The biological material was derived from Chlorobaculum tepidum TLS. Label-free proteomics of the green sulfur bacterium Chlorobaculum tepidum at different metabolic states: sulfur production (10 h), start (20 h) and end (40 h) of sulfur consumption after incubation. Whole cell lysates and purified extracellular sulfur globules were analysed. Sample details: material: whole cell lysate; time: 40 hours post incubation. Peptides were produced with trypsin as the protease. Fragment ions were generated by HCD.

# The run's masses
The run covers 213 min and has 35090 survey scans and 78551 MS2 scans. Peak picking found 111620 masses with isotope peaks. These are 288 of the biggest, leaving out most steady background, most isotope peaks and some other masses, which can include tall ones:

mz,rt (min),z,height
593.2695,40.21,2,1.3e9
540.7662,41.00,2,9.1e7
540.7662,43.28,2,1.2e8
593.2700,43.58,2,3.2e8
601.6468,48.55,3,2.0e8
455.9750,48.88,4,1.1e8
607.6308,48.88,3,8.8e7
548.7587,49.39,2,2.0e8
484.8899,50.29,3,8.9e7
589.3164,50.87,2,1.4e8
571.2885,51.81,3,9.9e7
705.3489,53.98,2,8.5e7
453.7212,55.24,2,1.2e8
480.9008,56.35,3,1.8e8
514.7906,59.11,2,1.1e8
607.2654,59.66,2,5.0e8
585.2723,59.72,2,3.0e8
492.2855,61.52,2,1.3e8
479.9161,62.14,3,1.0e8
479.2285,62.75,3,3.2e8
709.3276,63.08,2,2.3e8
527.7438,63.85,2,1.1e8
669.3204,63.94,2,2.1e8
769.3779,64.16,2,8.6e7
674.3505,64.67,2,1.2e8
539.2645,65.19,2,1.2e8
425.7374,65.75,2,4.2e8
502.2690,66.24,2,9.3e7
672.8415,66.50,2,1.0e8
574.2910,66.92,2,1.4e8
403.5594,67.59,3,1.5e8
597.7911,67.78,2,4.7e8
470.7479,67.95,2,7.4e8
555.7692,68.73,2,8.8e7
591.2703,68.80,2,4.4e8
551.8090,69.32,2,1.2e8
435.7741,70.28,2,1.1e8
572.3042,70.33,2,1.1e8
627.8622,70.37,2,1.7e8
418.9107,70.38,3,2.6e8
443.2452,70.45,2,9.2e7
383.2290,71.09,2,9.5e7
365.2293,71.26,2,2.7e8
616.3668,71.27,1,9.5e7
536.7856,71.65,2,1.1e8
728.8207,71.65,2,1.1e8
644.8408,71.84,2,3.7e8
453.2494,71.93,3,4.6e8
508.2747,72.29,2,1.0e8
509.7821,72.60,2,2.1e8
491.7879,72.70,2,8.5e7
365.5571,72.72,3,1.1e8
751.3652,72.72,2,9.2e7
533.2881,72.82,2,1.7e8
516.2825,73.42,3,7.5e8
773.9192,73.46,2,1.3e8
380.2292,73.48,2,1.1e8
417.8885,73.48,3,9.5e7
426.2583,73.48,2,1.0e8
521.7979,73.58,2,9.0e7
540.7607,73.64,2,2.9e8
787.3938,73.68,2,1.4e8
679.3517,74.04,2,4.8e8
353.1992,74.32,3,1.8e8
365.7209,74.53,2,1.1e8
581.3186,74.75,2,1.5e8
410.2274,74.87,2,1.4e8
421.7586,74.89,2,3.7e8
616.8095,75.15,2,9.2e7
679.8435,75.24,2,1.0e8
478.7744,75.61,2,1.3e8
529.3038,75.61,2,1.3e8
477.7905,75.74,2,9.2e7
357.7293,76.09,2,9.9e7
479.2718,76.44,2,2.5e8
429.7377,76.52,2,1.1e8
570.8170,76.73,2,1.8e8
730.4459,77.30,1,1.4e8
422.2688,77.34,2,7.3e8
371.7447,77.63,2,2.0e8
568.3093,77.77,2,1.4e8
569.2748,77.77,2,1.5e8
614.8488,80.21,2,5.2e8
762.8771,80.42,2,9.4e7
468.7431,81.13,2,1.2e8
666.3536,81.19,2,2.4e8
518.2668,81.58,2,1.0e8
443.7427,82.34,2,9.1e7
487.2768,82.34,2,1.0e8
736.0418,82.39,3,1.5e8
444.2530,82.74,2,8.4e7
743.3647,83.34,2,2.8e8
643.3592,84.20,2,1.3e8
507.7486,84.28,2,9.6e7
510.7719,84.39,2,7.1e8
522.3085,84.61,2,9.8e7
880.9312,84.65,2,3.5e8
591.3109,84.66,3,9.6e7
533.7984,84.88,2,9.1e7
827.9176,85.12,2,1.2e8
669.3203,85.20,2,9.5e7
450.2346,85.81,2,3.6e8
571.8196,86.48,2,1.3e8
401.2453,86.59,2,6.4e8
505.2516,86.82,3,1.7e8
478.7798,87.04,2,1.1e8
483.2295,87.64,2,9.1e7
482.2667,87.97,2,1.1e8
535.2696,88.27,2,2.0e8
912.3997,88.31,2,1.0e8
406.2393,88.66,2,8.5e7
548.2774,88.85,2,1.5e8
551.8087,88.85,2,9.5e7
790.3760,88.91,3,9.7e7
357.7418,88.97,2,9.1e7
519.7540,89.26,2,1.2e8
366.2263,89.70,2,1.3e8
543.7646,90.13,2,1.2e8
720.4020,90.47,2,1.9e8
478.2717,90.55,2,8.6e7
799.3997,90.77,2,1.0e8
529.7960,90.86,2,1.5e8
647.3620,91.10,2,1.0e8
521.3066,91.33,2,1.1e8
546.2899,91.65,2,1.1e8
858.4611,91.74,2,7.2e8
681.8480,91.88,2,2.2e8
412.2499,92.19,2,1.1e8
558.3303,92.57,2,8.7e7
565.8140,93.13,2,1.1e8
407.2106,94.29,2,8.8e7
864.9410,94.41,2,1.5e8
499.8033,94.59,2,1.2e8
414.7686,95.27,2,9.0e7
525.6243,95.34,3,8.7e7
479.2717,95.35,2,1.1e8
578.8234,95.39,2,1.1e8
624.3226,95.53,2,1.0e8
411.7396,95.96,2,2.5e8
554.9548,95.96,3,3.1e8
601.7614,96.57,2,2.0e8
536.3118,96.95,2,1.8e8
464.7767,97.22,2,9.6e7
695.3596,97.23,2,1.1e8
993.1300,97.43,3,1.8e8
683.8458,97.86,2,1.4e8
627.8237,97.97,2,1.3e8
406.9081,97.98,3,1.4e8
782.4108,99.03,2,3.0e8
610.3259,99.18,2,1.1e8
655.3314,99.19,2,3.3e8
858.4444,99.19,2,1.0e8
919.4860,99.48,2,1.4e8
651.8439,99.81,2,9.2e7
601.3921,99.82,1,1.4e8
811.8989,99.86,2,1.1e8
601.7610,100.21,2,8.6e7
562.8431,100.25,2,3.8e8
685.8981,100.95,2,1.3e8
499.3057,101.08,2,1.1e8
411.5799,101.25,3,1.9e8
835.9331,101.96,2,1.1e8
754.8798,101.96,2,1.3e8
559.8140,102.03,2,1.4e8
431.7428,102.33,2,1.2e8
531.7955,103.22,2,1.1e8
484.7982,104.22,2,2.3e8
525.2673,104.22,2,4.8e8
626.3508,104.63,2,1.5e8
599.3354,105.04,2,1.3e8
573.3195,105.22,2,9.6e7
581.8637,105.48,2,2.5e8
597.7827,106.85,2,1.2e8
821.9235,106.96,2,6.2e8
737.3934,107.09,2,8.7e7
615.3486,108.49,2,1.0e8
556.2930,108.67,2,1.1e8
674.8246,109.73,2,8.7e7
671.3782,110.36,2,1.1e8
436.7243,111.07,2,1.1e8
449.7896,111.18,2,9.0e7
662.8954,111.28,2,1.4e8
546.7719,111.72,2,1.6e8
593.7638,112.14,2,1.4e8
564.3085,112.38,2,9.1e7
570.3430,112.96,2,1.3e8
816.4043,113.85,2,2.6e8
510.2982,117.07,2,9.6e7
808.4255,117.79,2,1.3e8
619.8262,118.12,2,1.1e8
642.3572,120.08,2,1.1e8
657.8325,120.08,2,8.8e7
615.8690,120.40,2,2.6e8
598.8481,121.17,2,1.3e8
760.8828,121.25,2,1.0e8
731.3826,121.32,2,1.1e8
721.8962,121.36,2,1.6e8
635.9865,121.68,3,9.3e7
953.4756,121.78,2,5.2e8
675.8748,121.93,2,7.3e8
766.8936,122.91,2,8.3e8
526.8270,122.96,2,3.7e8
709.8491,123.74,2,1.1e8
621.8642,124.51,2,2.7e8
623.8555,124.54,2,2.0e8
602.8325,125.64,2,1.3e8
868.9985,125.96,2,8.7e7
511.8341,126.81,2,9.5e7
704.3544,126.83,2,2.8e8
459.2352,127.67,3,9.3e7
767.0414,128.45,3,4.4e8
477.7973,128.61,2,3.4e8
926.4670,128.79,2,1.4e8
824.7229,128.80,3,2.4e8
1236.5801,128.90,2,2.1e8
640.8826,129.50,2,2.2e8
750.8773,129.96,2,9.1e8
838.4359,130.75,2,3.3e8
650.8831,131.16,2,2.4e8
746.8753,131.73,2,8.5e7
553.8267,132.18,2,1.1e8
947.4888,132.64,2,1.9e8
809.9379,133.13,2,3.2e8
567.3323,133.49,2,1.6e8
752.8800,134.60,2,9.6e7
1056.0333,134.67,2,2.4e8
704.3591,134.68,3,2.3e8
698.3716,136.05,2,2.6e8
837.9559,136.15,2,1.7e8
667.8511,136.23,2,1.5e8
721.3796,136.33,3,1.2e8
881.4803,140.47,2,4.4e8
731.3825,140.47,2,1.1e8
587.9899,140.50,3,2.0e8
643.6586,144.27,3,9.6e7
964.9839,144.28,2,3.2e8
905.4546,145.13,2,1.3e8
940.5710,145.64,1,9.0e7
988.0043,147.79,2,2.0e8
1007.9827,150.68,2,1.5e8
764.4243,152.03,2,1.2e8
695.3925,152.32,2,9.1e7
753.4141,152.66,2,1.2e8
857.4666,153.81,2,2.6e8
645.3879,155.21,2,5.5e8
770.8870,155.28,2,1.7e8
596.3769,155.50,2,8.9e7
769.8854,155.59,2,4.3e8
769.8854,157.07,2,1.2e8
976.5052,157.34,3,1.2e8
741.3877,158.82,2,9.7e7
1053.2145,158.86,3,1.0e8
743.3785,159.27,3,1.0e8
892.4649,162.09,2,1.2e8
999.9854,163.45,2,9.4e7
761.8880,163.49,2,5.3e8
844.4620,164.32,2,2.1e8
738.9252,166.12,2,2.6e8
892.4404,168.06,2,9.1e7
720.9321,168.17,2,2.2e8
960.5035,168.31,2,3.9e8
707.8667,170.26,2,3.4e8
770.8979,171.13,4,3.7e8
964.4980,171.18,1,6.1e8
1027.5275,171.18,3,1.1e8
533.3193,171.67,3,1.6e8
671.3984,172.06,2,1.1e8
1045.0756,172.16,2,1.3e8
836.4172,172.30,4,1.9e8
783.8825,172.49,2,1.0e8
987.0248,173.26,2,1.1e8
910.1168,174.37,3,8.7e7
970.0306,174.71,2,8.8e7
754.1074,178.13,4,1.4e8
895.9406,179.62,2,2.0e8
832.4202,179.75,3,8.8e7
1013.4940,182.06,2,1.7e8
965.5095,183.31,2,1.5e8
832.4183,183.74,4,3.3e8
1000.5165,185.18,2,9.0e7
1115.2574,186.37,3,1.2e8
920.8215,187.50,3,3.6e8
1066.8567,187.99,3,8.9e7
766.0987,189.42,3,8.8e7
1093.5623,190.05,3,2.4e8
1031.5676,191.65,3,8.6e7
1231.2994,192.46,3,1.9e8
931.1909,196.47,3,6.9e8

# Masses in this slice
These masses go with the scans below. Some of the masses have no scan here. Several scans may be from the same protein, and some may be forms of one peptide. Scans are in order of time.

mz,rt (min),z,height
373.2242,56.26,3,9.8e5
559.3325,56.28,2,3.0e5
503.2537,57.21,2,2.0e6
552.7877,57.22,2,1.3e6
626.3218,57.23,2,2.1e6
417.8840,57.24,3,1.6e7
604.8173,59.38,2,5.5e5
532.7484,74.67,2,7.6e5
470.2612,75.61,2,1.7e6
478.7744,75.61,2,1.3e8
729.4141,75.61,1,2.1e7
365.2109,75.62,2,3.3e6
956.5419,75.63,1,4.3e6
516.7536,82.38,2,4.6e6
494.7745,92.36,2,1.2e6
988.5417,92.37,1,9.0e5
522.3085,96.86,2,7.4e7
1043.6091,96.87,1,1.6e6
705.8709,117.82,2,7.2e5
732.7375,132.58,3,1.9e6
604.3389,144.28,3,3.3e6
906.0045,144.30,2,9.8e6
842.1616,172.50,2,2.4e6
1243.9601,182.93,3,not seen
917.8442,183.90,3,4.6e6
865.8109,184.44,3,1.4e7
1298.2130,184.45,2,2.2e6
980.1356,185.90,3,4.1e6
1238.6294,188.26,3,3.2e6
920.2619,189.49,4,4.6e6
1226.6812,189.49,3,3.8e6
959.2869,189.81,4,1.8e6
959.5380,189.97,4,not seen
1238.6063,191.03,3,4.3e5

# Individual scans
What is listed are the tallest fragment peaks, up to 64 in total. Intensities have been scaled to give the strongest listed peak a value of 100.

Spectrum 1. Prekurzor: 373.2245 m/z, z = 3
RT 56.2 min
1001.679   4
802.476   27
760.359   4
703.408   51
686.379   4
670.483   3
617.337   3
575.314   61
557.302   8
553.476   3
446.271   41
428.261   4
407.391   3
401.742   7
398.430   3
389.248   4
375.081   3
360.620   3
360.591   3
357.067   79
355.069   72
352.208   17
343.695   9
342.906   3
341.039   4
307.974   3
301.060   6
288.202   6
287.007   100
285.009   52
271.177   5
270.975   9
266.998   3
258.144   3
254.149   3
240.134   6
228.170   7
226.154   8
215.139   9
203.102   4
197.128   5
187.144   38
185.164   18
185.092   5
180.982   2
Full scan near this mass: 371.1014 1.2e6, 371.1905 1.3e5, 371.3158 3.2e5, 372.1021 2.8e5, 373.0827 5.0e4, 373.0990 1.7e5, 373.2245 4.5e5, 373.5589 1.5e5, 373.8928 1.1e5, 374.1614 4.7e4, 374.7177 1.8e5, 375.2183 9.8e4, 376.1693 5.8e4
Assignments:
| m/z | ion |
|---|---|
| 575.314 | y5 |
| 703.408 | y6 |
| 446.271 | y4 |
| 802.476 | y7 |
| 352.208 | y6^2 |
| 343.695 | y6-NH3^2 |
| 557.302 | y5-H2O |
| 401.742 | y7^2 |
| 288.202 | y2 |
| 185.092 | b2-H2O |
| 271.177 | y2-NH3 |
| 686.379 | y6-NH3 |
| 203.102 | b2 |
| 428.261 | y4-H2O |
| 389.248 | y3 |
Interpretation: TTIVKEGTIR 0.99

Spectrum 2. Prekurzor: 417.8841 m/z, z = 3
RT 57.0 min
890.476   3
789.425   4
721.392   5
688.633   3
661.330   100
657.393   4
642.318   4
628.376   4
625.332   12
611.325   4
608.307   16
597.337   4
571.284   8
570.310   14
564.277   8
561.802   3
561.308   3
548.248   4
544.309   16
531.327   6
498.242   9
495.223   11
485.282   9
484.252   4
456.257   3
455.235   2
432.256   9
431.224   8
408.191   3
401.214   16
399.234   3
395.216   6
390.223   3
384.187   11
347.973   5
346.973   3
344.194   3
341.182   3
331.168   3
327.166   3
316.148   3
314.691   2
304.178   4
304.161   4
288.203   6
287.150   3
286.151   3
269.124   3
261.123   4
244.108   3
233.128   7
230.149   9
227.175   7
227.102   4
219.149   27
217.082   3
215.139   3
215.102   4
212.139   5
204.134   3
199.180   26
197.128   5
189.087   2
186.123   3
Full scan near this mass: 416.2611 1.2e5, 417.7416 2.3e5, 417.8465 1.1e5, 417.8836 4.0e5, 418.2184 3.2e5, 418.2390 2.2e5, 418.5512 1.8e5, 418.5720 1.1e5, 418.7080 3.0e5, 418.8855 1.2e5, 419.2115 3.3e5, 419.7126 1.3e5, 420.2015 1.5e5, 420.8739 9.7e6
Assignments:
| m/z | ion |
|---|---|
| 661.330 | y5 |
| 219.149 | a2 |
| 401.214 | y3 |
| 384.187 | y3-NH3 |
| 564.277 | y4 |
| 395.216 | y6^2 |
| 789.425 | y6 |
| 304.161 | y2 |
| 331.168 | y5^2 |
| 890.476 | y7 |
| 286.151 | y2-H2O |
| 316.148 | int VDT |
Interpretation: FVDTKPYPER 0.99
Another precursor seems to contribute: IIISGM(ox)GK [z=2] - y2 204.134, b2 227.175, y4 408.191, y5 495.223, y6 608.307, y7 721.392

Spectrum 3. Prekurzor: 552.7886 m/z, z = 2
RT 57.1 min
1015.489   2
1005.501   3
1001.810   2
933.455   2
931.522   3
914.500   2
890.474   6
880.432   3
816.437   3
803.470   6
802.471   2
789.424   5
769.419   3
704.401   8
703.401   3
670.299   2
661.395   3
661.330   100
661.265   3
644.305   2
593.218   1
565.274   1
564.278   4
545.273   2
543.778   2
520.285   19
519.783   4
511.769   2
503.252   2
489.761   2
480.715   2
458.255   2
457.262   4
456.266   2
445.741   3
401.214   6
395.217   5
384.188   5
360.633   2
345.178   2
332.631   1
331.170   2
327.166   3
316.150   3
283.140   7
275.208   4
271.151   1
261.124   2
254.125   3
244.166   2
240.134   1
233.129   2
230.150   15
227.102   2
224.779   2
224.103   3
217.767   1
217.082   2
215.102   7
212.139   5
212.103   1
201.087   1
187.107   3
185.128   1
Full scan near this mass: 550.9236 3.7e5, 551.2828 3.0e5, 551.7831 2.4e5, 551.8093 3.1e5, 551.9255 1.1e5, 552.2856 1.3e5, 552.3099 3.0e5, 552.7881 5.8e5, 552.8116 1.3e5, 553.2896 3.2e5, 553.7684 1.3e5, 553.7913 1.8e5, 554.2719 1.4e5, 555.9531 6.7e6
Compared with scan 2, this peptide measures about 147.07 Da lighter. The two peak together, so the shorter may have broken off the longer in the ion source. Recurring here: scan 2's y3, y4, y5, y5^2, y6, y6^2 and y7.
Assignments:
| m/z | ion |
|---|---|
| 661.330 | y5 |
| 230.150 | int TK |
| 215.102 | b2 |
| 890.474 | y7 |
| 401.214 | y3 |
| 395.217 | y6^2 |
| 789.424 | y6 |
| 384.188 | y3-NH3 |
| 212.139 | int TK-H2O |
| 564.278 | y4 |
| 445.741 | y7^2 |
| 1005.501 | y8 |
| 187.107 | a2 |
| 327.166 | int DTK-H2O |
| 316.150 | b3 |
| 503.252 | y8^2 |
| 345.178 | int DTK |
| 261.124 | int PY |
| 227.102 | int PE |
| 644.305 | y5-NH3 |
| 233.129 | int PY-CO |
| 331.170 | y5^2 |
| 217.082 | int DT |
| 543.778 | p-H2O^2 |
| 271.151 | b5^2 |
Interpretation: VDTKPYPER 0.99

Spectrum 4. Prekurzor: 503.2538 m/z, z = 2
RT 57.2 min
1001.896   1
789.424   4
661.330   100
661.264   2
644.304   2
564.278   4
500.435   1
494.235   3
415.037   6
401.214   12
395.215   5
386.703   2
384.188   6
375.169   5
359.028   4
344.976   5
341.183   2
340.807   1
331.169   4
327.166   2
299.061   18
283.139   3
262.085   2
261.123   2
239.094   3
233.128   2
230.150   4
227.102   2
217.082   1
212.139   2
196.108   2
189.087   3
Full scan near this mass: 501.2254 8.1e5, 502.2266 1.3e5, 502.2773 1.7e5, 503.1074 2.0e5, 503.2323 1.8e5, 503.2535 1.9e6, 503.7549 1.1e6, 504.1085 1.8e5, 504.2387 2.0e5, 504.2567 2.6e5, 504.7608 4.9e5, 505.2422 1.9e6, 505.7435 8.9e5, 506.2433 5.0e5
Against scan 3, the neutral mass is about 99.07 Da lighter. The two peak together, so the shorter may have broken off the longer in the ion source. Shared peaks include that scan's y3, y4, y5, y5^2, y6 and y6^2. Moved by the same mass: scan 3's b3 to 217.082 (b2 here).
Assignments:
| m/z | ion |
|---|---|
| 661.330 | y5 |
| 401.214 | y3 |
| 384.188 | y3-NH3 |
| 395.215 | y6^2 |
| 564.278 | y4 |
| 230.150 | int TK |
| 789.424 | y6 |
| 331.169 | y5^2 |
| 189.087 | a2 |
| 212.139 | int TK-H2O |
| 386.703 | y6-NH3^2 |
| 227.102 | int PE |
| 233.128 | int PY-CO |
| 327.166 | b3-H2O |
| 644.304 | y5-NH3 |
| 261.123 | int PY |
| 217.082 | b2 |
Interpretation: DTKPYPER 0.99

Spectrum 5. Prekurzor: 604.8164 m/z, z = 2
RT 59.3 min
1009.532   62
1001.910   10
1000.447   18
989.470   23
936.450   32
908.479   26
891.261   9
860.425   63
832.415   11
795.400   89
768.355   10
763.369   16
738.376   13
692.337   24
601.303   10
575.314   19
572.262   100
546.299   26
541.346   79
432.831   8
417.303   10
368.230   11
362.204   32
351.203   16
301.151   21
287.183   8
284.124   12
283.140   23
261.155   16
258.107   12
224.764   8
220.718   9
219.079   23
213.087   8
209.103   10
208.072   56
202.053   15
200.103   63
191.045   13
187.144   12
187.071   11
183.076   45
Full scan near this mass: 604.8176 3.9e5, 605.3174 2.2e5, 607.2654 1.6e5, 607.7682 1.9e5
Assignments:
| m/z | ion |
|---|---|
| 795.400 | y7 |
| 200.103 | b2 |
| 1009.532 | y9 |
| 183.076 | b2-NH3 |
| 362.204 | y3 |
| 908.479 | y8 |
| 283.140 | b3-H2O |
| 301.151 | b3 |
| 575.314 | y5 |
| 261.155 | y2 |
| 738.376 | y6 |
| 284.124 | b3-NH3 |
Interpretation: AQTIGYNVTNK 0.99

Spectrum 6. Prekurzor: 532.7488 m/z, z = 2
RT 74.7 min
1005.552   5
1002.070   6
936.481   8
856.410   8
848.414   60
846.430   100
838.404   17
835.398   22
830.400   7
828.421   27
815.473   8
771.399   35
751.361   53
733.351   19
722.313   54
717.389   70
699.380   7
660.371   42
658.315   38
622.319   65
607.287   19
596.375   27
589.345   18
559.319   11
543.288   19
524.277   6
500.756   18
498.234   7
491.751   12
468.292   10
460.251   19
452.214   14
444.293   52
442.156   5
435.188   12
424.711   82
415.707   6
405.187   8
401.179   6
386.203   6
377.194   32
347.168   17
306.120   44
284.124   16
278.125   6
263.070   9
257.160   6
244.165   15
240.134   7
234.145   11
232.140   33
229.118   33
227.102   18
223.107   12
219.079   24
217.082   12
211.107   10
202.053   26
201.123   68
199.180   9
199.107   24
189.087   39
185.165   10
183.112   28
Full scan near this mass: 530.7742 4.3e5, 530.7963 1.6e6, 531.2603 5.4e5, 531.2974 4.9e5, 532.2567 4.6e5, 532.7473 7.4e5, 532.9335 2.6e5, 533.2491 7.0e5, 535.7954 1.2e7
Assignments:
| m/z | ion |
|---|---|
| 424.711 | y7^2 |
| 622.319 | y5 |
| 848.414 | y7 |
| 751.361 | y6 |
| 189.087 | a2 |
| 733.351 | y6-H2O |
| 284.124 | int PEG |
| 452.214 | y3 |
| 217.082 | b2 |
| 435.188 | y3-NH3 |
| 234.145 | y2 |
| 830.400 | y7-H2O |
| 415.707 | y7-H2O^2 |
Interpretation: DTPEGLW(diox)SK 0.90

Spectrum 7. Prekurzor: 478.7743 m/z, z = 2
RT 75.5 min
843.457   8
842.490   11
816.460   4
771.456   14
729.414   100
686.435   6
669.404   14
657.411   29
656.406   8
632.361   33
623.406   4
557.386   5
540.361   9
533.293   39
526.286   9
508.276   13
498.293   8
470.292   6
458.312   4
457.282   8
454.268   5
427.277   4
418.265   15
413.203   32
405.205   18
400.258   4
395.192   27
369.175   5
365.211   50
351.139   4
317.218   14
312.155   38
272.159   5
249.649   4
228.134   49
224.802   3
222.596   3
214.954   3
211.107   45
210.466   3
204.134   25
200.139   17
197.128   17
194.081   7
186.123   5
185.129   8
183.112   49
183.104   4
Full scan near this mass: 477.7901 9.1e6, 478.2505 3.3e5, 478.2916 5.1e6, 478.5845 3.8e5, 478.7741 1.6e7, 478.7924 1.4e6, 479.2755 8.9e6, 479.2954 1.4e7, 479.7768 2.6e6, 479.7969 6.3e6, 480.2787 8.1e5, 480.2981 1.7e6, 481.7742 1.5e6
Assignments:
| m/z | ion |
|---|---|
| 729.414 | y7 |
| 365.211 | y7^2 |
| 228.134 | b2 |
| 211.107 | b2-NH3 |
| 533.293 | y5 |
| 312.155 | int PVD |
| 632.361 | y6 |
| 413.203 | int PVDT |
| 204.134 | y2 |
| 200.139 | a2 |
| 197.128 | int PV |
| 418.265 | y4 |
| 317.218 | y3 |
| 526.286 | int PVDTI |
| 843.457 | y8 |
| 272.159 | int TIG |
| 186.123 | y2-H2O |
| 400.258 | y4-H2O |
Interpretation: LNPVDTIGK 0.99

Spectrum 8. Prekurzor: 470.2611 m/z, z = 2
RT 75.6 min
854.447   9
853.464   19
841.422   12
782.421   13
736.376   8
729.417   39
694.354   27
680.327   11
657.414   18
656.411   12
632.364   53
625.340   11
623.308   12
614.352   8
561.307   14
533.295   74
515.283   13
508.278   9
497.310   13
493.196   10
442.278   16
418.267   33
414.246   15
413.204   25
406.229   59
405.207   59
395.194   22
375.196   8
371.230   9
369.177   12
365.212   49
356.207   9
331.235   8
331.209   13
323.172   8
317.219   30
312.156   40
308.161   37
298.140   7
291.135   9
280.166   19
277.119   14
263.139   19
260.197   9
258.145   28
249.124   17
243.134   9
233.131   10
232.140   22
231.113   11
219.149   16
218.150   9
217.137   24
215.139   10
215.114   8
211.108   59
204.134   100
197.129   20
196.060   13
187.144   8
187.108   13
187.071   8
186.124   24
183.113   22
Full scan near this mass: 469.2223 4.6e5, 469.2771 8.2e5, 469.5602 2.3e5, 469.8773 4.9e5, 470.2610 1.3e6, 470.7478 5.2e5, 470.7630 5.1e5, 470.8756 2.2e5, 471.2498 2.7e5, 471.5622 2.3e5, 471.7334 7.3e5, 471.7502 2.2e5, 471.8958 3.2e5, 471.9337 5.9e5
Relative to scan 7, the neutral mass is about 17.03 Da lighter. Recurring here: that scan's y2, y3, y4, y5, y6, y7 and y7^2. Shifted by that mass: scan 7's b2 to 211.108.
Assignments:
| m/z | ion |
|---|---|
| 204.134 | y2 |
| 533.295 | y5 |
| 405.207 | y8-NH3^2 |
| 211.108 | b2 |
| 632.364 | y6 |
| 365.212 | y7^2 |
| 312.156 | int PVD |
| 729.417 | y7 |
| 308.161 | b3 |
| 418.267 | y4 |
| 317.219 | y3 |
| 258.145 | y5-H2O^2 |
| 413.204 | int PVDT |
| 186.124 | y2-H2O |
| 183.113 | a2 |
| 197.129 | int PV |
| 280.166 | a3 |
| 515.283 | y5-H2O |
| 187.108 | y2-NH3 |
| 623.308 | b6 |
| 215.139 | int TI |
| 291.135 | b3-NH3 |
| 356.207 | y7-H2O^2 |
| 187.144 | int TI-CO |
| 614.352 | y6-H2O |
Interpretation: LN(-nh3)PVDTIGK 0.75

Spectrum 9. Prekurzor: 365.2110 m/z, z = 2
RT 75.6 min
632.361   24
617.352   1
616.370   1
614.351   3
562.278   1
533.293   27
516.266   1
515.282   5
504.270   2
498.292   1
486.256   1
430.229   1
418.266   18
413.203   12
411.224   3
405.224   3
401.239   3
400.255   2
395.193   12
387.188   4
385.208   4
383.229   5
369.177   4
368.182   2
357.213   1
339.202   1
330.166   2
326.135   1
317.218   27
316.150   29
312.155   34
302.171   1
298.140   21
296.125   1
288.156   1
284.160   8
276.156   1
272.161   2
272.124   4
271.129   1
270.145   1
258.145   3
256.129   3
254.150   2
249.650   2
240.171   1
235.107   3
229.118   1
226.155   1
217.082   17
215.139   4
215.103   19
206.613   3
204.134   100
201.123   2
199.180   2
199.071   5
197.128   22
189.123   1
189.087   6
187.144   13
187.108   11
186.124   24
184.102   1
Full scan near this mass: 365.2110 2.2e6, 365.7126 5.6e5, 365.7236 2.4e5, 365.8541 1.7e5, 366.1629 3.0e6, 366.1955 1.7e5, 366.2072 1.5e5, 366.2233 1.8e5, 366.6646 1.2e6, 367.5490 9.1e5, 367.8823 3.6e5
Relative to scan 7, this peptide measures about 227.13 Da lighter. The two peak together, so the shorter may have broken off the longer in the ion source. The peaks in common include that scan's y2, y3, y4, y5 and y6.
Assignments:
| m/z | ion |
|---|---|
| 204.134 | y2 |
| 312.155 | b3 |
| 316.150 | int VDT |
| 533.293 | y5 |
| 317.218 | y3 |
| 632.361 | y6 |
| 186.124 | y2-H2O |
| 197.128 | b2 |
| 298.140 | int VDT-H2O |
| 215.103 | int VD |
| 418.266 | y4 |
| 217.082 | int DT |
| 187.144 | int TI-CO |
| 413.203 | b4 |
| 395.193 | b4-H2O |
| 187.108 | y2-NH3 |
| 284.160 | a3 |
| 189.087 | int DT-CO |
| 199.071 | int DT-H2O |
| 515.282 | y5-H2O |
| 387.188 | int DTIG |
| 215.139 | int TI |
| 385.208 | a4 |
| 401.239 | y4-NH3 |
| 258.145 | y5-H2O^2 |
| 614.351 | y6-H2O |
| 330.166 | int DTI |
| 400.255 | y4-H2O |
| 201.123 | y4-NH3^2 |
| 254.150 | int TIG-H2O |
| 272.161 | int TIG |
| 516.266 | y5-NH3 |
Interpretation: PVDTIGK 0.98

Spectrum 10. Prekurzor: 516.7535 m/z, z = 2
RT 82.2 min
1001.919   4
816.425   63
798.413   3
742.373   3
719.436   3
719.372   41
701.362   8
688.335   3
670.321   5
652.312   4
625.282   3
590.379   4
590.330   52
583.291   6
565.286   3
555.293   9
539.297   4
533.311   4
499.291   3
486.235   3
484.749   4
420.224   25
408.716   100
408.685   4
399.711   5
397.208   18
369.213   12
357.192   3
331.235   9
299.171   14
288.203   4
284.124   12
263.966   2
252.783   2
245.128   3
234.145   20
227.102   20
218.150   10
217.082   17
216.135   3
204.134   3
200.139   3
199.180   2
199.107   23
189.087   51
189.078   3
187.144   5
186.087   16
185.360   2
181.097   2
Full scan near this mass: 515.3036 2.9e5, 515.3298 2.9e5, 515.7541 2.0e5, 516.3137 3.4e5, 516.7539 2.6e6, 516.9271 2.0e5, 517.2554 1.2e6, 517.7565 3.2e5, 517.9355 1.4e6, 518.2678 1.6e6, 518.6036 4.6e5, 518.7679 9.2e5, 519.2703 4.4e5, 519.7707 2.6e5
Relative to scan 6, this peptide measures about 31.99 Da lighter. Recurring here: scan 6's b2 and y2. Shifted by that mass, divided by the ion's charge: scan 6's y3 to 420.224, y5 to 590.330, y6 to 719.372, y7 to 816.425, y7^2 to 408.716.
Assignments:
| m/z | ion |
|---|---|
| 408.716 | y7^2 |
| 816.425 | y7 |
| 590.330 | y5 |
| 189.087 | a2 |
| 719.372 | y6 |
| 420.224 | y3 |
| 199.107 | int TP |
| 227.102 | int PE |
| 234.145 | y2 |
| 397.208 | int PEGL |
| 217.082 | b2 |
| 284.124 | int PEG |
| 701.362 | y6-H2O |
| 583.291 | int PEGLW |
| 670.321 | int PEGLWS |
| 399.711 | y7-H2O^2 |
| 533.311 | y4 |
| 798.413 | y7-H2O |
| 486.235 | int EGLW |
| 357.192 | int GLW |
| 216.135 | y2-H2O |
| 181.097 | int TP-H2O |
Interpretation: DTPEGLWSK 0.99

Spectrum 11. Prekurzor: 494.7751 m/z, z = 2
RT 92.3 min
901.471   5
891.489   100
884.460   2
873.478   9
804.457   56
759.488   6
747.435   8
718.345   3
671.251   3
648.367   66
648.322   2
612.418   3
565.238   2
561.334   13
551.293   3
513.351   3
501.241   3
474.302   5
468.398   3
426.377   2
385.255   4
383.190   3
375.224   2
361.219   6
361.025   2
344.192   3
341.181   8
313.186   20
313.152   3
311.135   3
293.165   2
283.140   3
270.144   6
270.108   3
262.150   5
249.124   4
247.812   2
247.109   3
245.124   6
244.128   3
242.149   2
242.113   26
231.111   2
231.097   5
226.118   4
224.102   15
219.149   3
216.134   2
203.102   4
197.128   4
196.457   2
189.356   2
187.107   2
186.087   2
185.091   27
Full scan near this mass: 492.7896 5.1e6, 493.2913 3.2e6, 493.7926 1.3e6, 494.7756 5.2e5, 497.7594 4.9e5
Assignments:
| m/z | ion |
|---|---|
| 891.489 | y9 |
| 648.367 | y6 |
| 804.457 | y8 |
| 185.091 | b2 |
| 242.113 | b3 |
| 313.186 | a4 |
| 224.102 | b3-H2O |
| 561.334 | y5 |
| 873.478 | y9-H2O |
| 747.435 | y7 |
| 341.181 | b4 |
| 245.124 | y2-NH3 |
| 361.219 | y3 |
| 262.150 | y2 |
| 474.302 | y4 |
| 226.118 | int SGV-H2O |
| 344.192 | y3-NH3 |
| 244.128 | int SGV |
| 187.107 | int VS |
Interpretation: PSGVSSIVSR 0.99

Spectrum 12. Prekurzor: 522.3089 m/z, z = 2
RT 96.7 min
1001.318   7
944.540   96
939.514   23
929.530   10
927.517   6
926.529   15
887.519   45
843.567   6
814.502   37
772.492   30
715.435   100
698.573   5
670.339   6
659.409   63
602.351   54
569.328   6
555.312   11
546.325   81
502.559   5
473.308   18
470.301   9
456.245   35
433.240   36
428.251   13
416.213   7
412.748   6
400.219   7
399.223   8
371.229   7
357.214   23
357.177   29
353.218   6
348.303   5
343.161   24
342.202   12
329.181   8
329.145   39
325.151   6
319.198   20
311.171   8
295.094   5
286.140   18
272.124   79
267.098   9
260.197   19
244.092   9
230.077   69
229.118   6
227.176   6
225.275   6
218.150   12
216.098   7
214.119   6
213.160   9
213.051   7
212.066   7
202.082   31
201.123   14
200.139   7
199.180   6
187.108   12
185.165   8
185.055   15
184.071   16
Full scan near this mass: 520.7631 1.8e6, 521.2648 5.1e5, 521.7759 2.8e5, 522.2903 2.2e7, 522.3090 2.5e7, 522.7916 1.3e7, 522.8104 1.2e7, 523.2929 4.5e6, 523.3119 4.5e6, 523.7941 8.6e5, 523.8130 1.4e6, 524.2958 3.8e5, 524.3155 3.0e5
Assignments:
| m/z | ion |
|---|---|
| 944.540 | y9 |
| 546.325 | y5 |
| 272.124 | b3 |
| 659.409 | y6 |
| 887.519 | y8 |
| 433.240 | y4 |
| 772.492 | y7 |
| 319.198 | y3 |
| 286.140 | int GDL |
| 926.529 | y9-H2O |
| 201.123 | y2-NH3 |
| 218.150 | y2 |
| 342.202 | int DLL |
| 329.181 | int LNT |
| 399.223 | int GDLL |
| 311.171 | int LNT-H2O |
| 400.219 | int LNTA |
| 416.213 | y4-NH3 |
| 200.139 | y2-H2O |
| 927.517 | y9-NH3 |
Interpretation: VGDLLLNTAK 0.99
Another precursor seems to contribute: NDVIENVIK [z=2] - b2 230.077, y2 260.197, b3 329.145, y4 473.308, y5 602.351, y6 715.435, y7 814.502, y8 929.530

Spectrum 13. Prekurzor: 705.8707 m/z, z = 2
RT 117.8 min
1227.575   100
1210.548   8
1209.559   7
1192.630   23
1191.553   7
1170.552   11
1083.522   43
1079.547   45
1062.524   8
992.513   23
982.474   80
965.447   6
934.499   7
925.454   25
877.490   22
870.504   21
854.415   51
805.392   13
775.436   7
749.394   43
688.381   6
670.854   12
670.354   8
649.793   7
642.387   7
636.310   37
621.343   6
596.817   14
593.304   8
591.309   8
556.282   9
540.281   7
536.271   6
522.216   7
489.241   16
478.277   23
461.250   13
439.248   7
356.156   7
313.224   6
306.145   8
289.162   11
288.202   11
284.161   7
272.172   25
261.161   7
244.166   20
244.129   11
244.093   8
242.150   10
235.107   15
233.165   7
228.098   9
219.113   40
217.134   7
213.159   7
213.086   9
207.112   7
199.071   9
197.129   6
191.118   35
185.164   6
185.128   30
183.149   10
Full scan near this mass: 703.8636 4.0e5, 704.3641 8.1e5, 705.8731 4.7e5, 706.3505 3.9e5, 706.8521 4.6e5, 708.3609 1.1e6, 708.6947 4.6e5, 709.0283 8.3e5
Assignments:
| m/z | ion |
|---|---|
| 1079.547 | y10 |
| 749.394 | y7 |
| 219.113 | b2 |
| 636.310 | y6 |
| 191.118 | a2 |
| 992.513 | y9 |
| 1192.630 | y11 |
| 877.490 | y8 |
| 489.241 | y5 |
| 596.817 | y11^2 |
| 670.854 | y12^2+i |
| 289.162 | y3 |
| 670.354 | y12^2 |
| 244.093 | int EGG |
| 1062.524 | y10-NH3 |
| 775.436 | b7 |
| 439.248 | y8^2 |
| 540.281 | y10^2 |
Interpretation: AFISDKLFAEGGR 0.99

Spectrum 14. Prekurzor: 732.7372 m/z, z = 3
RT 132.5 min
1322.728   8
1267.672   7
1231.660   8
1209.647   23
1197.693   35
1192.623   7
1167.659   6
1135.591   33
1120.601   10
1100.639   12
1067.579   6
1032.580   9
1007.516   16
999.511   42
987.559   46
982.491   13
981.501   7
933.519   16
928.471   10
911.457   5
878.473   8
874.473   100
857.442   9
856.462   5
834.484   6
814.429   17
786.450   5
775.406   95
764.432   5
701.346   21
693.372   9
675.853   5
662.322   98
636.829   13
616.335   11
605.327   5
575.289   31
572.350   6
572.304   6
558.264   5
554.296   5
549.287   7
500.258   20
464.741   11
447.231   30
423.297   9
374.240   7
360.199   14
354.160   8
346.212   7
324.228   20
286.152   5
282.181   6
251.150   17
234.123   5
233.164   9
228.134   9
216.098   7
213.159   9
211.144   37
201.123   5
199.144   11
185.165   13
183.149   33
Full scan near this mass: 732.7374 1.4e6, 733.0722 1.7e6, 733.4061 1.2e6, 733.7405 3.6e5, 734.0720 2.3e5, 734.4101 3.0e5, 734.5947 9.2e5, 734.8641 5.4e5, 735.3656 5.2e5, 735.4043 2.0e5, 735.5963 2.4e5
Assignments:
| m/z | ion |
|---|---|
| 874.473 | y9 |
| 662.322 | y7 |
| 775.406 | y8 |
| 987.559 | y10 |
| 999.511 | b10 |
| 211.144 | int PL |
| 1197.693 | y12 |
| 183.149 | int PL-CO |
| 575.289 | y6 |
| 447.231 | y5 |
| 1209.647 | b12 |
| 701.346 | b7 |
| 324.228 | int PLI |
| 500.258 | b10^2 |
| 814.429 | b8 |
| 360.199 | y4 |
| 185.165 | int IV-CO |
| 982.491 | b10-NH3 |
| 1100.639 | y11 |
| 464.741 | b9^2 |
| 928.471 | b9 |
| 423.297 | int PLIV |
| 213.159 | int IV |
| 228.134 | int LN |
| 857.442 | y9-NH3 |
| 1322.728 | b13 |
| 216.098 | int SQ |
| 981.501 | b10-H2O |
| 1192.623 | b12-NH3 |
| 572.304 | b6 |
| 282.181 | int APL |
| 558.264 | y6-NH3 |
| 286.152 | y3-NH3 |
| 554.296 | b6-H2O |
| 201.123 | int IS |
| 605.327 | b12^2 |
| 856.462 | y9-H2O |
Interpretation: AADKSVELNAPLIVISQSGGAR 0.99

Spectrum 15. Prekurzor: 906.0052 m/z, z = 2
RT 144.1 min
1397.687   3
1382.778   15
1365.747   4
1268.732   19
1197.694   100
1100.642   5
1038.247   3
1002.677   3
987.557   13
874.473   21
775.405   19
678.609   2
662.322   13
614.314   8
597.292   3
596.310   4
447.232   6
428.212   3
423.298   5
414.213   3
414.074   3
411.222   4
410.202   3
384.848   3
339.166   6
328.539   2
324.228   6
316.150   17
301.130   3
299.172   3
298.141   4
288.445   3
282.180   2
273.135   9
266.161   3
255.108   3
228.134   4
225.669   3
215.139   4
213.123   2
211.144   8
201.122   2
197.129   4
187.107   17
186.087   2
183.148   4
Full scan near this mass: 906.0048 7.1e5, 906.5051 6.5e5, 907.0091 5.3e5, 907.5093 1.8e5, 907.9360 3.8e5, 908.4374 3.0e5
Compared with scan 14, this peptide measures about 385.19 Da lighter. Recurring here: that scan's y5, y7, y8, y9, y10, y11 and y12. Shifted by that mass: that scan's b6 to 187.107 (b2 here), b7 to 316.150 (b3 here), b10 to 614.314 (b6 here).
Assignments:
| m/z | ion |
|---|---|
| 1197.694 | y12 |
| 874.473 | y9 |
| 775.405 | y8 |
| 1268.732 | y13 |
| 316.150 | b3 |
| 187.107 | b2 |
| 1382.778 | y14 |
| 662.322 | y7 |
| 987.557 | y10 |
| 614.314 | b6 |
| 211.144 | int PL |
| 447.232 | y5 |
| 324.228 | int PLI |
| 1100.642 | y11 |
| 423.298 | int PLIV |
| 411.222 | b4-H2O |
| 228.134 | int LN |
| 183.148 | int PL-CO |
| 1365.747 | y14-NH3 |
| 298.141 | b3-H2O |
| 596.310 | b6-H2O |
| 597.292 | b6-NH3 |
| 299.172 | int LNA |
| 428.212 | int ELNA |
| 282.180 | int APL |
| 201.122 | int IS |
| 186.087 | int NA |
Interpretation: SVELNAPLIVISQSGGAR 0.99

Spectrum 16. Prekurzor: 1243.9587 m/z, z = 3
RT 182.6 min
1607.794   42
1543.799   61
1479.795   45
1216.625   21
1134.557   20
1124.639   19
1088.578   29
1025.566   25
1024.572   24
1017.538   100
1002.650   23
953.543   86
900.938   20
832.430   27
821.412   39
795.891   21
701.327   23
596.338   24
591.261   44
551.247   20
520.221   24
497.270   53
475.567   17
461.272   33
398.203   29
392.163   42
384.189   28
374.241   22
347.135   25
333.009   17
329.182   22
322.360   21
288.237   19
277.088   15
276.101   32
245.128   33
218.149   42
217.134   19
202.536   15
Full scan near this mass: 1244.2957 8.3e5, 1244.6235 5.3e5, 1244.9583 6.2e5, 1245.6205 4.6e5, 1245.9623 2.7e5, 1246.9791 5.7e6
Assignments:
| m/z | ion |
|---|---|
| 1017.538 | y10 |
| 953.543 | y10-CH4SO |
| 1543.799 | y15-CH4SO |
| 497.270 | int PASQL |
| 591.261 | int PFM(ox)QA |
| 392.163 | int PFM(ox) |
| 1607.794 | y15 |
| 218.149 | y2 |
| 821.412 | y8 |
| 461.272 | y5 |
| 1088.578 | y11 |
| 384.189 | int PASQ |
| 1025.566 | b11 |
| 1024.572 | y11-CH4SO |
| 520.221 | int PFM(ox)Q |
| 596.338 | int PASQLV |
| 374.241 | y4 |
| 329.182 | b4 |
| 1216.625 | y12 |
| 795.891 | y15-NH3^2 |
| 1124.639 | b12 |
Interpretation: IASGLSPASQLVYNNFIEAFPFM(ox)QAPVNM(ox)VSGVAK 0.90

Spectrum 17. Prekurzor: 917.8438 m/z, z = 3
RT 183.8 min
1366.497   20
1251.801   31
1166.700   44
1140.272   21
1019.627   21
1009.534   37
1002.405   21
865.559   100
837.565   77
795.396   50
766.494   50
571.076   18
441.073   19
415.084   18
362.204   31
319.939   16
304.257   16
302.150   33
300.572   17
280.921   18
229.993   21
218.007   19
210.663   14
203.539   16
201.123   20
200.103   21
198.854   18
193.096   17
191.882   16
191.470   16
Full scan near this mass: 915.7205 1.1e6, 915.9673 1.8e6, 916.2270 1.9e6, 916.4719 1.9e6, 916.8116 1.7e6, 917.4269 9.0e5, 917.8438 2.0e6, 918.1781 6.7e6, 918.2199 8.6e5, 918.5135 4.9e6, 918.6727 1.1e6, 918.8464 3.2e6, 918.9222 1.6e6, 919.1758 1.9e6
Against scan 5, the neutral mass is about 1542.89 Da heavier. Shared peaks include scan 5's y3, y7 and y9.
Assignments:
| m/z | ion |
|---|---|
| 865.559 | b8 |
| 837.565 | a8 |
| 795.396 | y7 |
| 766.494 | b7 |
| 1166.700 | b11 |
| 1009.534 | y9 |
| 302.150 | int PGF |
| 362.204 | y3 |
| 1019.627 | b10 |
Interpretation: RIVLGLNVPGFITYAQTIGYNVTNK 0.90

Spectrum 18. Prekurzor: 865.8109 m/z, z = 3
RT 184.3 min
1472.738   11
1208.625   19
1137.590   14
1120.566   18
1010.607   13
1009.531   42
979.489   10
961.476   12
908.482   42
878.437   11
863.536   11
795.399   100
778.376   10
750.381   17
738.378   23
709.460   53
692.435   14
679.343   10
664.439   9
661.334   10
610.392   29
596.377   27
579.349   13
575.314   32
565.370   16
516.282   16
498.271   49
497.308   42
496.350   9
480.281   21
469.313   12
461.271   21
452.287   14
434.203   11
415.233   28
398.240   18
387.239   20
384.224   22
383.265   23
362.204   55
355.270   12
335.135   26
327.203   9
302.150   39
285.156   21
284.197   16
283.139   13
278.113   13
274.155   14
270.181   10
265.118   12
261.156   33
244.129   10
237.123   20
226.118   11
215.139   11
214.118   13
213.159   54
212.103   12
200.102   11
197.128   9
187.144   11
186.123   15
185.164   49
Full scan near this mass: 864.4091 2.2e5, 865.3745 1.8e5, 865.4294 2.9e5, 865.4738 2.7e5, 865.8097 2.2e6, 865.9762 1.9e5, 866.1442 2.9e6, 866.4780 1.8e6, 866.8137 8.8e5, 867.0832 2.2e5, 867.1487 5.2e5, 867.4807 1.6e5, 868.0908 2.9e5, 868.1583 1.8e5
Against scan 17, the neutral mass is about 156.10 Da lighter. Shared peaks include scan 17's y3, y7 and y9. Shifted by that mass: that scan's b7 to 610.392 (b6 here), b8 to 709.460 (b7 here), b10 to 863.536 (b9 here), b11 to 1010.607 (b10 here).
Assignments:
| m/z | ion |
|---|---|
| 795.399 | y7 |
| 362.204 | y3 |
| 213.159 | b2 |
| 709.460 | b7 |
| 185.164 | a2 |
| 908.482 | y8 |
| 1009.531 | y9 |
| 302.150 | int PGF |
| 261.156 | y2 |
| 575.314 | y5 |
| 610.392 | b6 |
| 415.233 | int PGFI |
| 335.135 | int GYN |
| 738.378 | y6 |
| 383.265 | b4 |
| 384.224 | int GLNV |
| 285.156 | int GLN |
| 461.271 | y4 |
| 237.123 | int TY-CO |
| 1208.625 | y11 |
| 398.240 | int LGLN |
| 1120.566 | y10-NH3 |
| 516.282 | int PGFIT |
| 284.197 | int LGL |
| 186.123 | int NV-CO |
| 1137.590 | y10 |
| 692.435 | b7-NH3 |
| 214.118 | int NV |
| 1010.607 | b10 |
| 278.113 | int YN |
| 355.270 | a4 |
| 265.118 | int TY |
| 200.102 | int AQ |
| 434.203 | int GYNV |
| 215.139 | int IT |
| 1472.738 | y13 |
| 187.144 | int IT-CO |
| 863.536 | b9 |
| 270.181 | int VLG |
| 244.129 | y2-NH3 |
| 778.376 | y7-NH3 |
| 679.343 | int PGFITY |
| 327.203 | int LNV |
| 496.350 | b5 |
| 197.128 | int VP |
Interpretation: IVLGLNVPGFITYAQTIGYNVTNK 0.99

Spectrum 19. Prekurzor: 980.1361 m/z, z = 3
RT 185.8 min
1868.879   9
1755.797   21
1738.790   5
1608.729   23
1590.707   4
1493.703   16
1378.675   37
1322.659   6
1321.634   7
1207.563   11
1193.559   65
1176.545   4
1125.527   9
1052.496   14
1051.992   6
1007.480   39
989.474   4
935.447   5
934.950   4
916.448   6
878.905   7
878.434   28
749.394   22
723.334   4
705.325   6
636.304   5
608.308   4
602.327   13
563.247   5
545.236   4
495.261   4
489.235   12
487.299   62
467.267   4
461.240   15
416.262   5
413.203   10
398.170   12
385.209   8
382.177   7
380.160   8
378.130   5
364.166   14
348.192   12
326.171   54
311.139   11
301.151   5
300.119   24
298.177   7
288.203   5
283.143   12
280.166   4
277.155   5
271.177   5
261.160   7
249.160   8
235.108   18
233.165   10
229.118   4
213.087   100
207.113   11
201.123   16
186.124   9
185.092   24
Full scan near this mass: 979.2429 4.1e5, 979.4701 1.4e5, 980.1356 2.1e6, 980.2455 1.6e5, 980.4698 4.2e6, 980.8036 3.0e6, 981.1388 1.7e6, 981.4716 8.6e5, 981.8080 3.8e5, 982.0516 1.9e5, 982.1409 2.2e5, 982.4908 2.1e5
Assignments:
| m/z | ion |
|---|---|
| 213.087 | int PD |
| 1193.559 | y9 |
| 487.299 | y4 |
| 326.171 | int PDL |
| 1007.480 | y8 |
| 1378.675 | y11 |
| 878.434 | y7 |
| 185.092 | int SP |
| 300.119 | int SPD |
| 1608.729 | y13 |
| 749.394 | y6 |
| 1755.797 | y14 |
| 235.108 | int FS |
| 1493.703 | y12 |
| 201.123 | b2 |
| 364.166 | int FSF-H2O |
| 1052.496 | y17^2+i |
| 602.327 | y5 |
| 283.143 | int YF-CO |
| 348.192 | int SFL |
| 398.170 | int YFS |
| 489.235 | int PDLY |
| 207.113 | int FS-CO |
| 311.139 | int YF |
| 233.165 | int FL-CO |
| 413.203 | b4 |
| 1125.527 | y18^2 |
| 186.124 | int GK |
| 1868.879 | y15 |
| 249.160 | int LY-CO |
| 380.160 | int YFS-H2O |
| 385.209 | a4 |
| 298.177 | b3 |
| 261.160 | int FL |
| 382.177 | int FSF |
| 1051.992 | y17^2 |
| 277.155 | int LY |
| 935.447 | y15^2+i |
| 378.130 | int FDD |
| 416.262 | y3 |
| 301.151 | int DGK |
| 271.177 | y2-NH3 |
| 288.203 | y2 |
| 636.304 | int PDLYF |
| 989.474 | y8-H2O |
| 280.166 | b3-H2O |
| 495.261 | int FSFL |
| 934.950 | y15^2 |
| 723.334 | int PDLYFS |
| 229.118 | int DL |
| 545.236 | int YFSF |
| 1590.707 | y13-H2O |
Interpretation: ISPDLYFSFLFDDGKWEEFDAQLR 0.99

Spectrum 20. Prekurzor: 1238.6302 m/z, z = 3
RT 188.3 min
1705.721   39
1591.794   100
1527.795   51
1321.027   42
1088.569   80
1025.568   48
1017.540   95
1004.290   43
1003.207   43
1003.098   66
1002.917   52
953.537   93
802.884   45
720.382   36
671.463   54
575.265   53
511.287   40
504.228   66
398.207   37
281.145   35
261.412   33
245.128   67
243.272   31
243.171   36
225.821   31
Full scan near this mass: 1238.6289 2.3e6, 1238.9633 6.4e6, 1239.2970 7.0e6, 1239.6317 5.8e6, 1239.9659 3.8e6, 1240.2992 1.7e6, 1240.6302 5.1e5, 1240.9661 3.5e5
Relative to scan 16, the neutral mass is about 15.99 Da lighter. Recurring here: scan 16's b11, y10 and y11. Moved by the same mass: that scan's y15 to 1591.794.
Assignments:
| m/z | ion |
|---|---|
| 1591.794 | y15 |
| 1017.540 | y10 |
| 953.537 | y10-CH4SO |
| 1088.569 | y11 |
| 504.228 | int PFMQ |
| 575.265 | int PFMQA |
| 1527.795 | y15-CH4SO |
| 1025.568 | b11 |
| 511.287 | b6-H2O |
Interpretation: IASGLSPASQLVYNNFIEAFPFMQAPVNM(ox)VSGVAK 0.60

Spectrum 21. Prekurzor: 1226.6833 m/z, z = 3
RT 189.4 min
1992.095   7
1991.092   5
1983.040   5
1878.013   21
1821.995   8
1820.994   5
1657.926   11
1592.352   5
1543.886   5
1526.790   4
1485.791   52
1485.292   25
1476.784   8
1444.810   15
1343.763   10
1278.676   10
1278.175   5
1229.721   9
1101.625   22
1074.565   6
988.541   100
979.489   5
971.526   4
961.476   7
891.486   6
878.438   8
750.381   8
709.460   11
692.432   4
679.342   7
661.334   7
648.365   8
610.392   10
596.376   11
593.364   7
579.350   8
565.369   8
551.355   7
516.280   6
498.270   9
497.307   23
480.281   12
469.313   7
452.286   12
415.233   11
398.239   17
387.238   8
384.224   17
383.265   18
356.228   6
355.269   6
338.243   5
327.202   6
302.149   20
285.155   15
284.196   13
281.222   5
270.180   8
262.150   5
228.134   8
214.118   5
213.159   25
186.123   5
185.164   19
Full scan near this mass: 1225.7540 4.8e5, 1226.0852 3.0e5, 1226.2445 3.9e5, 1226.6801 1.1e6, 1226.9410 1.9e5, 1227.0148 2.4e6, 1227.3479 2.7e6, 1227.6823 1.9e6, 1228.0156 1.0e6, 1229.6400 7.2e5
Against scan 18, this peptide measures about 1082.62 Da heavier. Shared peaks include scan 18's b2, b4, b6 and b7. Shifted by that mass: scan 18's y2 to 1343.763 (y13 here), y3 to 1444.810 (y14 here), y4 to 1543.886 (y15 here), y5 to 1657.926 (y16 here), y6 to 1820.994 (y17 here).
Assignments:
| m/z | ion |
|---|---|
| 988.541 | y10 |
| 1485.791 | y28^2+i |
| 213.159 | b2 |
| 1485.292 | y28^2 |
| 1101.625 | y11 |
| 1878.013 | y18 |
| 302.149 | int PGF |
| 185.164 | a2 |
| 383.265 | b4 |
| 398.239 | int LGLN |
| 384.224 | int GLNV |
| 1444.810 | y14 |
| 285.155 | int GLN |
| 284.196 | int LGL |
| 1657.926 | y16 |
| 709.460 | b7 |
| 415.233 | int PGFI |
| 1343.763 | y13 |
| 610.392 | b6 |
| 1278.676 | y24^2+i |
| 1229.721 | y12 |
| 270.180 | int VLG |
| 1476.784 | y28-NH3^2 |
| 228.134 | int LN |
| 648.365 | y6 |
| 1821.995 | y17+i |
| 593.364 | b6-NH3 |
| 679.342 | int PGFITY |
| 1992.095 | y19+i |
| 327.202 | int LNV |
| 516.280 | int PGFIT |
| 356.228 | int NKL |
| 891.486 | y9 |
| 355.269 | a4 |
| 214.118 | int NV |
| 1278.175 | y24^2 |
| 186.123 | int NV-CO |
| 1543.886 | y15 |
| 1820.994 | y17 |
| 1991.092 | y19 |
| 262.150 | y2 |
| 692.432 | b7-NH3 |
Interpretation: IVLGLNVPGFITYAQTIGYNVTNKLPSGVSSIVSR 0.98

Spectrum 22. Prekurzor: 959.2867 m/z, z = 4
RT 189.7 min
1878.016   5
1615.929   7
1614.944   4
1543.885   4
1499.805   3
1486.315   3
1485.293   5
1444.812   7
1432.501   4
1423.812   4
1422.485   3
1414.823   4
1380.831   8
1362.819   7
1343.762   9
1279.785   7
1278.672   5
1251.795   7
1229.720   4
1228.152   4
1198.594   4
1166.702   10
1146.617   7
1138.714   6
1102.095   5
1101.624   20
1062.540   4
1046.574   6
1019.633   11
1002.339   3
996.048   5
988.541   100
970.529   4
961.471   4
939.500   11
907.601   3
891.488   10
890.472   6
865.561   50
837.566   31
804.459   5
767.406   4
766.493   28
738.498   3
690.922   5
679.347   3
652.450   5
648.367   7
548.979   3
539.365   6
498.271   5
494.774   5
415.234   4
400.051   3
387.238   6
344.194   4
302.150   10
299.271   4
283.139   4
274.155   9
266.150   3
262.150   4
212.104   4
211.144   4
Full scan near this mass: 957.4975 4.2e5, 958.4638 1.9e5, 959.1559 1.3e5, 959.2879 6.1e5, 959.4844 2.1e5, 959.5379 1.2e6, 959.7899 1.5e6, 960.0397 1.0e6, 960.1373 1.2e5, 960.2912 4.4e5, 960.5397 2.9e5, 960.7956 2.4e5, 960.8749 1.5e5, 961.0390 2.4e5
Relative to scan 21, this peptide measures about 156.09 Da heavier. Shared peaks include that scan's y9, y10, y11, y12, y13, y14, y18 and y28^2. Moved by the same mass: that scan's b4 to 539.365 (b5 here), b6 to 766.493 (b7 here), b7 to 865.561 (b8 here).
Assignments:
| m/z | ion |
|---|---|
| 988.541 | y10 |
| 865.561 | b8 |
| 837.566 | a8 |
| 766.493 | b7 |
| 1101.624 | y11 |
| 1019.633 | b10 |
| 939.500 | y18^2 |
| 891.488 | y9 |
| 1166.702 | b11 |
| 302.150 | int PGF |
| 1343.762 | y13 |
| 1380.831 | b13 |
| 1279.785 | b12 |
| 648.367 | y6 |
| 1362.819 | b13-H2O |
| 1444.812 | y14 |
| 1251.795 | a12 |
| 1138.714 | a11 |
| 1046.574 | y20^2 |
| 539.365 | b5 |
| 652.450 | b6 |
| 1102.095 | y21-NH3^2 |
| 996.048 | y19^2 |
| 690.922 | b13^2 |
| 1485.293 | y28^2 |
| 804.459 | y8 |
| 1878.016 | y18 |
| 494.774 | y10^2 |
| 415.234 | int PGFI |
| 1614.944 | b15 |
| 1543.885 | b14 |
| 211.144 | int LP |
| 1229.720 | y12 |
| 344.194 | y3-NH3 |
| 262.150 | y2 |
| 970.529 | y10-H2O |
| 738.498 | a7 |
| 679.347 | int PGFITY |
Interpretation: RIVLGLNVPGFITYAQTIGYNVTNKLPSGVSSIVSR 0.99

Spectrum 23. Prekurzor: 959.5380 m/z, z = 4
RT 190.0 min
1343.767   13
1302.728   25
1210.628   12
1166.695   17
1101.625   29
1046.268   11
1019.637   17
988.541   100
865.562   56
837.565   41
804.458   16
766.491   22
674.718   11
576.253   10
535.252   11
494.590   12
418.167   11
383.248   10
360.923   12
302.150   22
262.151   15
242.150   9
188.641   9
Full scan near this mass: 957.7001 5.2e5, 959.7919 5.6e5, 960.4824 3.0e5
Assignments:
| m/z | ion |
|---|---|
| 988.541 | y10 |
| 865.562 | b8 |
| 837.565 | a8 |
| 1101.625 | y11 |
| 766.491 | b7 |
| 302.150 | int PGF |
| 1019.637 | b10 |
| 1166.695 | b11 |
| 804.458 | y8 |
| 262.151 | y2 |
| 1343.767 | y13 |
Interpretation: RIVLGLNVPGFITYAQTIGYNVTNKLPSGVSSIVSR with an M+1 precursor 0.85

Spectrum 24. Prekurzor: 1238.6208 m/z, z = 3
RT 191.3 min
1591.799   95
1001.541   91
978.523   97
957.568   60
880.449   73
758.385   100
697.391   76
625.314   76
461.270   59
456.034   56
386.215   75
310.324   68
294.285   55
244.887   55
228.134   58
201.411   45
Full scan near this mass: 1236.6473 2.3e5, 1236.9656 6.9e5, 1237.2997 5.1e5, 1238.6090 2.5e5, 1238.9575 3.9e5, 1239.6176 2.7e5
Compared with scan 16, this peptide measures about 16.01 Da lighter. The peaks in common include scan 16's y5. Moved by the same mass: that scan's y10 to 1001.541, y15 to 1591.799.
Assignments:
| m/z | ion |
|---|---|
| 1591.799 | y15 |
| 1001.541 | y10 |
| 697.391 | b8 |
| 461.270 | y5 |
| 228.134 | int GVA |
Interpretation: IASGLSPASQLVYNNFIEAFPFM(ox)QAPVNMVSGVAK 0.60

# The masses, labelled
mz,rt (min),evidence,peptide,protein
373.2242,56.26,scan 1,TTIVKEGTIR,csmJ
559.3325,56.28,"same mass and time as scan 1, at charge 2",TTIVKEGTIR,csmJ
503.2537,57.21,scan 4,DTKPYPER,accD
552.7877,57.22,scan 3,VDTKPYPER,accD
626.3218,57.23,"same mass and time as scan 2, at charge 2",FVDTKPYPER,accD
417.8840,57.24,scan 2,FVDTKPYPER,accD
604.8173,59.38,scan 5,AQTIGYNVTNK,csmJ
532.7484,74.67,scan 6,DTPEGLW(diox)SK,accD
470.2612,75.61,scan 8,LN(-nh3)PVDTIGK (uncertain),"csmJ, if the peptide is right"
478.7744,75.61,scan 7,LNPVDTIGK,csmJ
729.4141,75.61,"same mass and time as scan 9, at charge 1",PVDTIGK,csmJ
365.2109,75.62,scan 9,PVDTIGK,csmJ
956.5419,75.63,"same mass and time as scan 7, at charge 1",LNPVDTIGK,csmJ
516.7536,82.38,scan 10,DTPEGLWSK,accD
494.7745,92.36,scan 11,PSGVSSIVSR,csmJ
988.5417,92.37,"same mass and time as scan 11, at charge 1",PSGVSSIVSR,csmJ
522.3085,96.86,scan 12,VGDLLLNTAK,csmJ
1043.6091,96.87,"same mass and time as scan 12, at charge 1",VGDLLLNTAK,csmJ
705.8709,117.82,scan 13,AFISDKLFAEGGR,csmJ
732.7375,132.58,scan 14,AADKSVELNAPLIVISQSGGAR,accD
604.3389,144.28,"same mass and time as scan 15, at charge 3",SVELNAPLIVISQSGGAR,accD
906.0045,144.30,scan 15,SVELNAPLIVISQSGGAR,accD
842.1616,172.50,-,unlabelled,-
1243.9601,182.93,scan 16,IASGLSPASQLVYNNFIEAFPFM(ox)QAPVNM(ox)VSGVAK,csmJ
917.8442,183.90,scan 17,RIVLGLNVPGFITYAQTIGYNVTNK,csmJ
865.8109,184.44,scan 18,IVLGLNVPGFITYAQTIGYNVTNK,csmJ
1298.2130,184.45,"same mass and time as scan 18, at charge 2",IVLGLNVPGFITYAQTIGYNVTNK,csmJ
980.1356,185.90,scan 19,ISPDLYFSFLFDDGKWEEFDAQLR,accD
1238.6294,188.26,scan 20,IASGLSPASQLVYNNFIEAFPFMQAPVNM(ox)VSGVAK (uncertain),"csmJ, if the peptide is right"
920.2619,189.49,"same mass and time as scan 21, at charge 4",IVLGLNVPGFITYAQTIGYNVTNKLPSGVSSIVSR,csmJ
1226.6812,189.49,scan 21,IVLGLNVPGFITYAQTIGYNVTNKLPSGVSSIVSR,csmJ
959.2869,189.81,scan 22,RIVLGLNVPGFITYAQTIGYNVTNKLPSGVSSIVSR,csmJ
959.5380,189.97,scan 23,RIVLGLNVPGFITYAQTIGYNVTNKLPSGVSSIVSR with an M+1 precursor,csmJ
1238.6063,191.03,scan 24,IASGLSPASQLVYNNFIEAFPFM(ox)QAPVNMVSGVAK (uncertain),"csmJ, if the peptide is right"

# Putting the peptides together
- Scans 1, 5, 7, 9, 11, 12, 13, 16, 17, 18, 21, 22 and 23: 12 peptides of Chlorosome protein J (csmJ, O68983). These scans cover residues 14-23, 62-74, 79-88, 98-133 and 139-182 of its 225 residues. Scans 8, 20 and 24 may belong here too.
- Scans 2, 3, 4, 6, 10, 14, 15 and 19: 7 peptides of Acetyl-coenzyme A carboxylase carboxyl transferase subunit beta (accD, Q8KC71). These scans cover residues 18-26, 55-78, 85-94 and 145-166 of its 278 residues.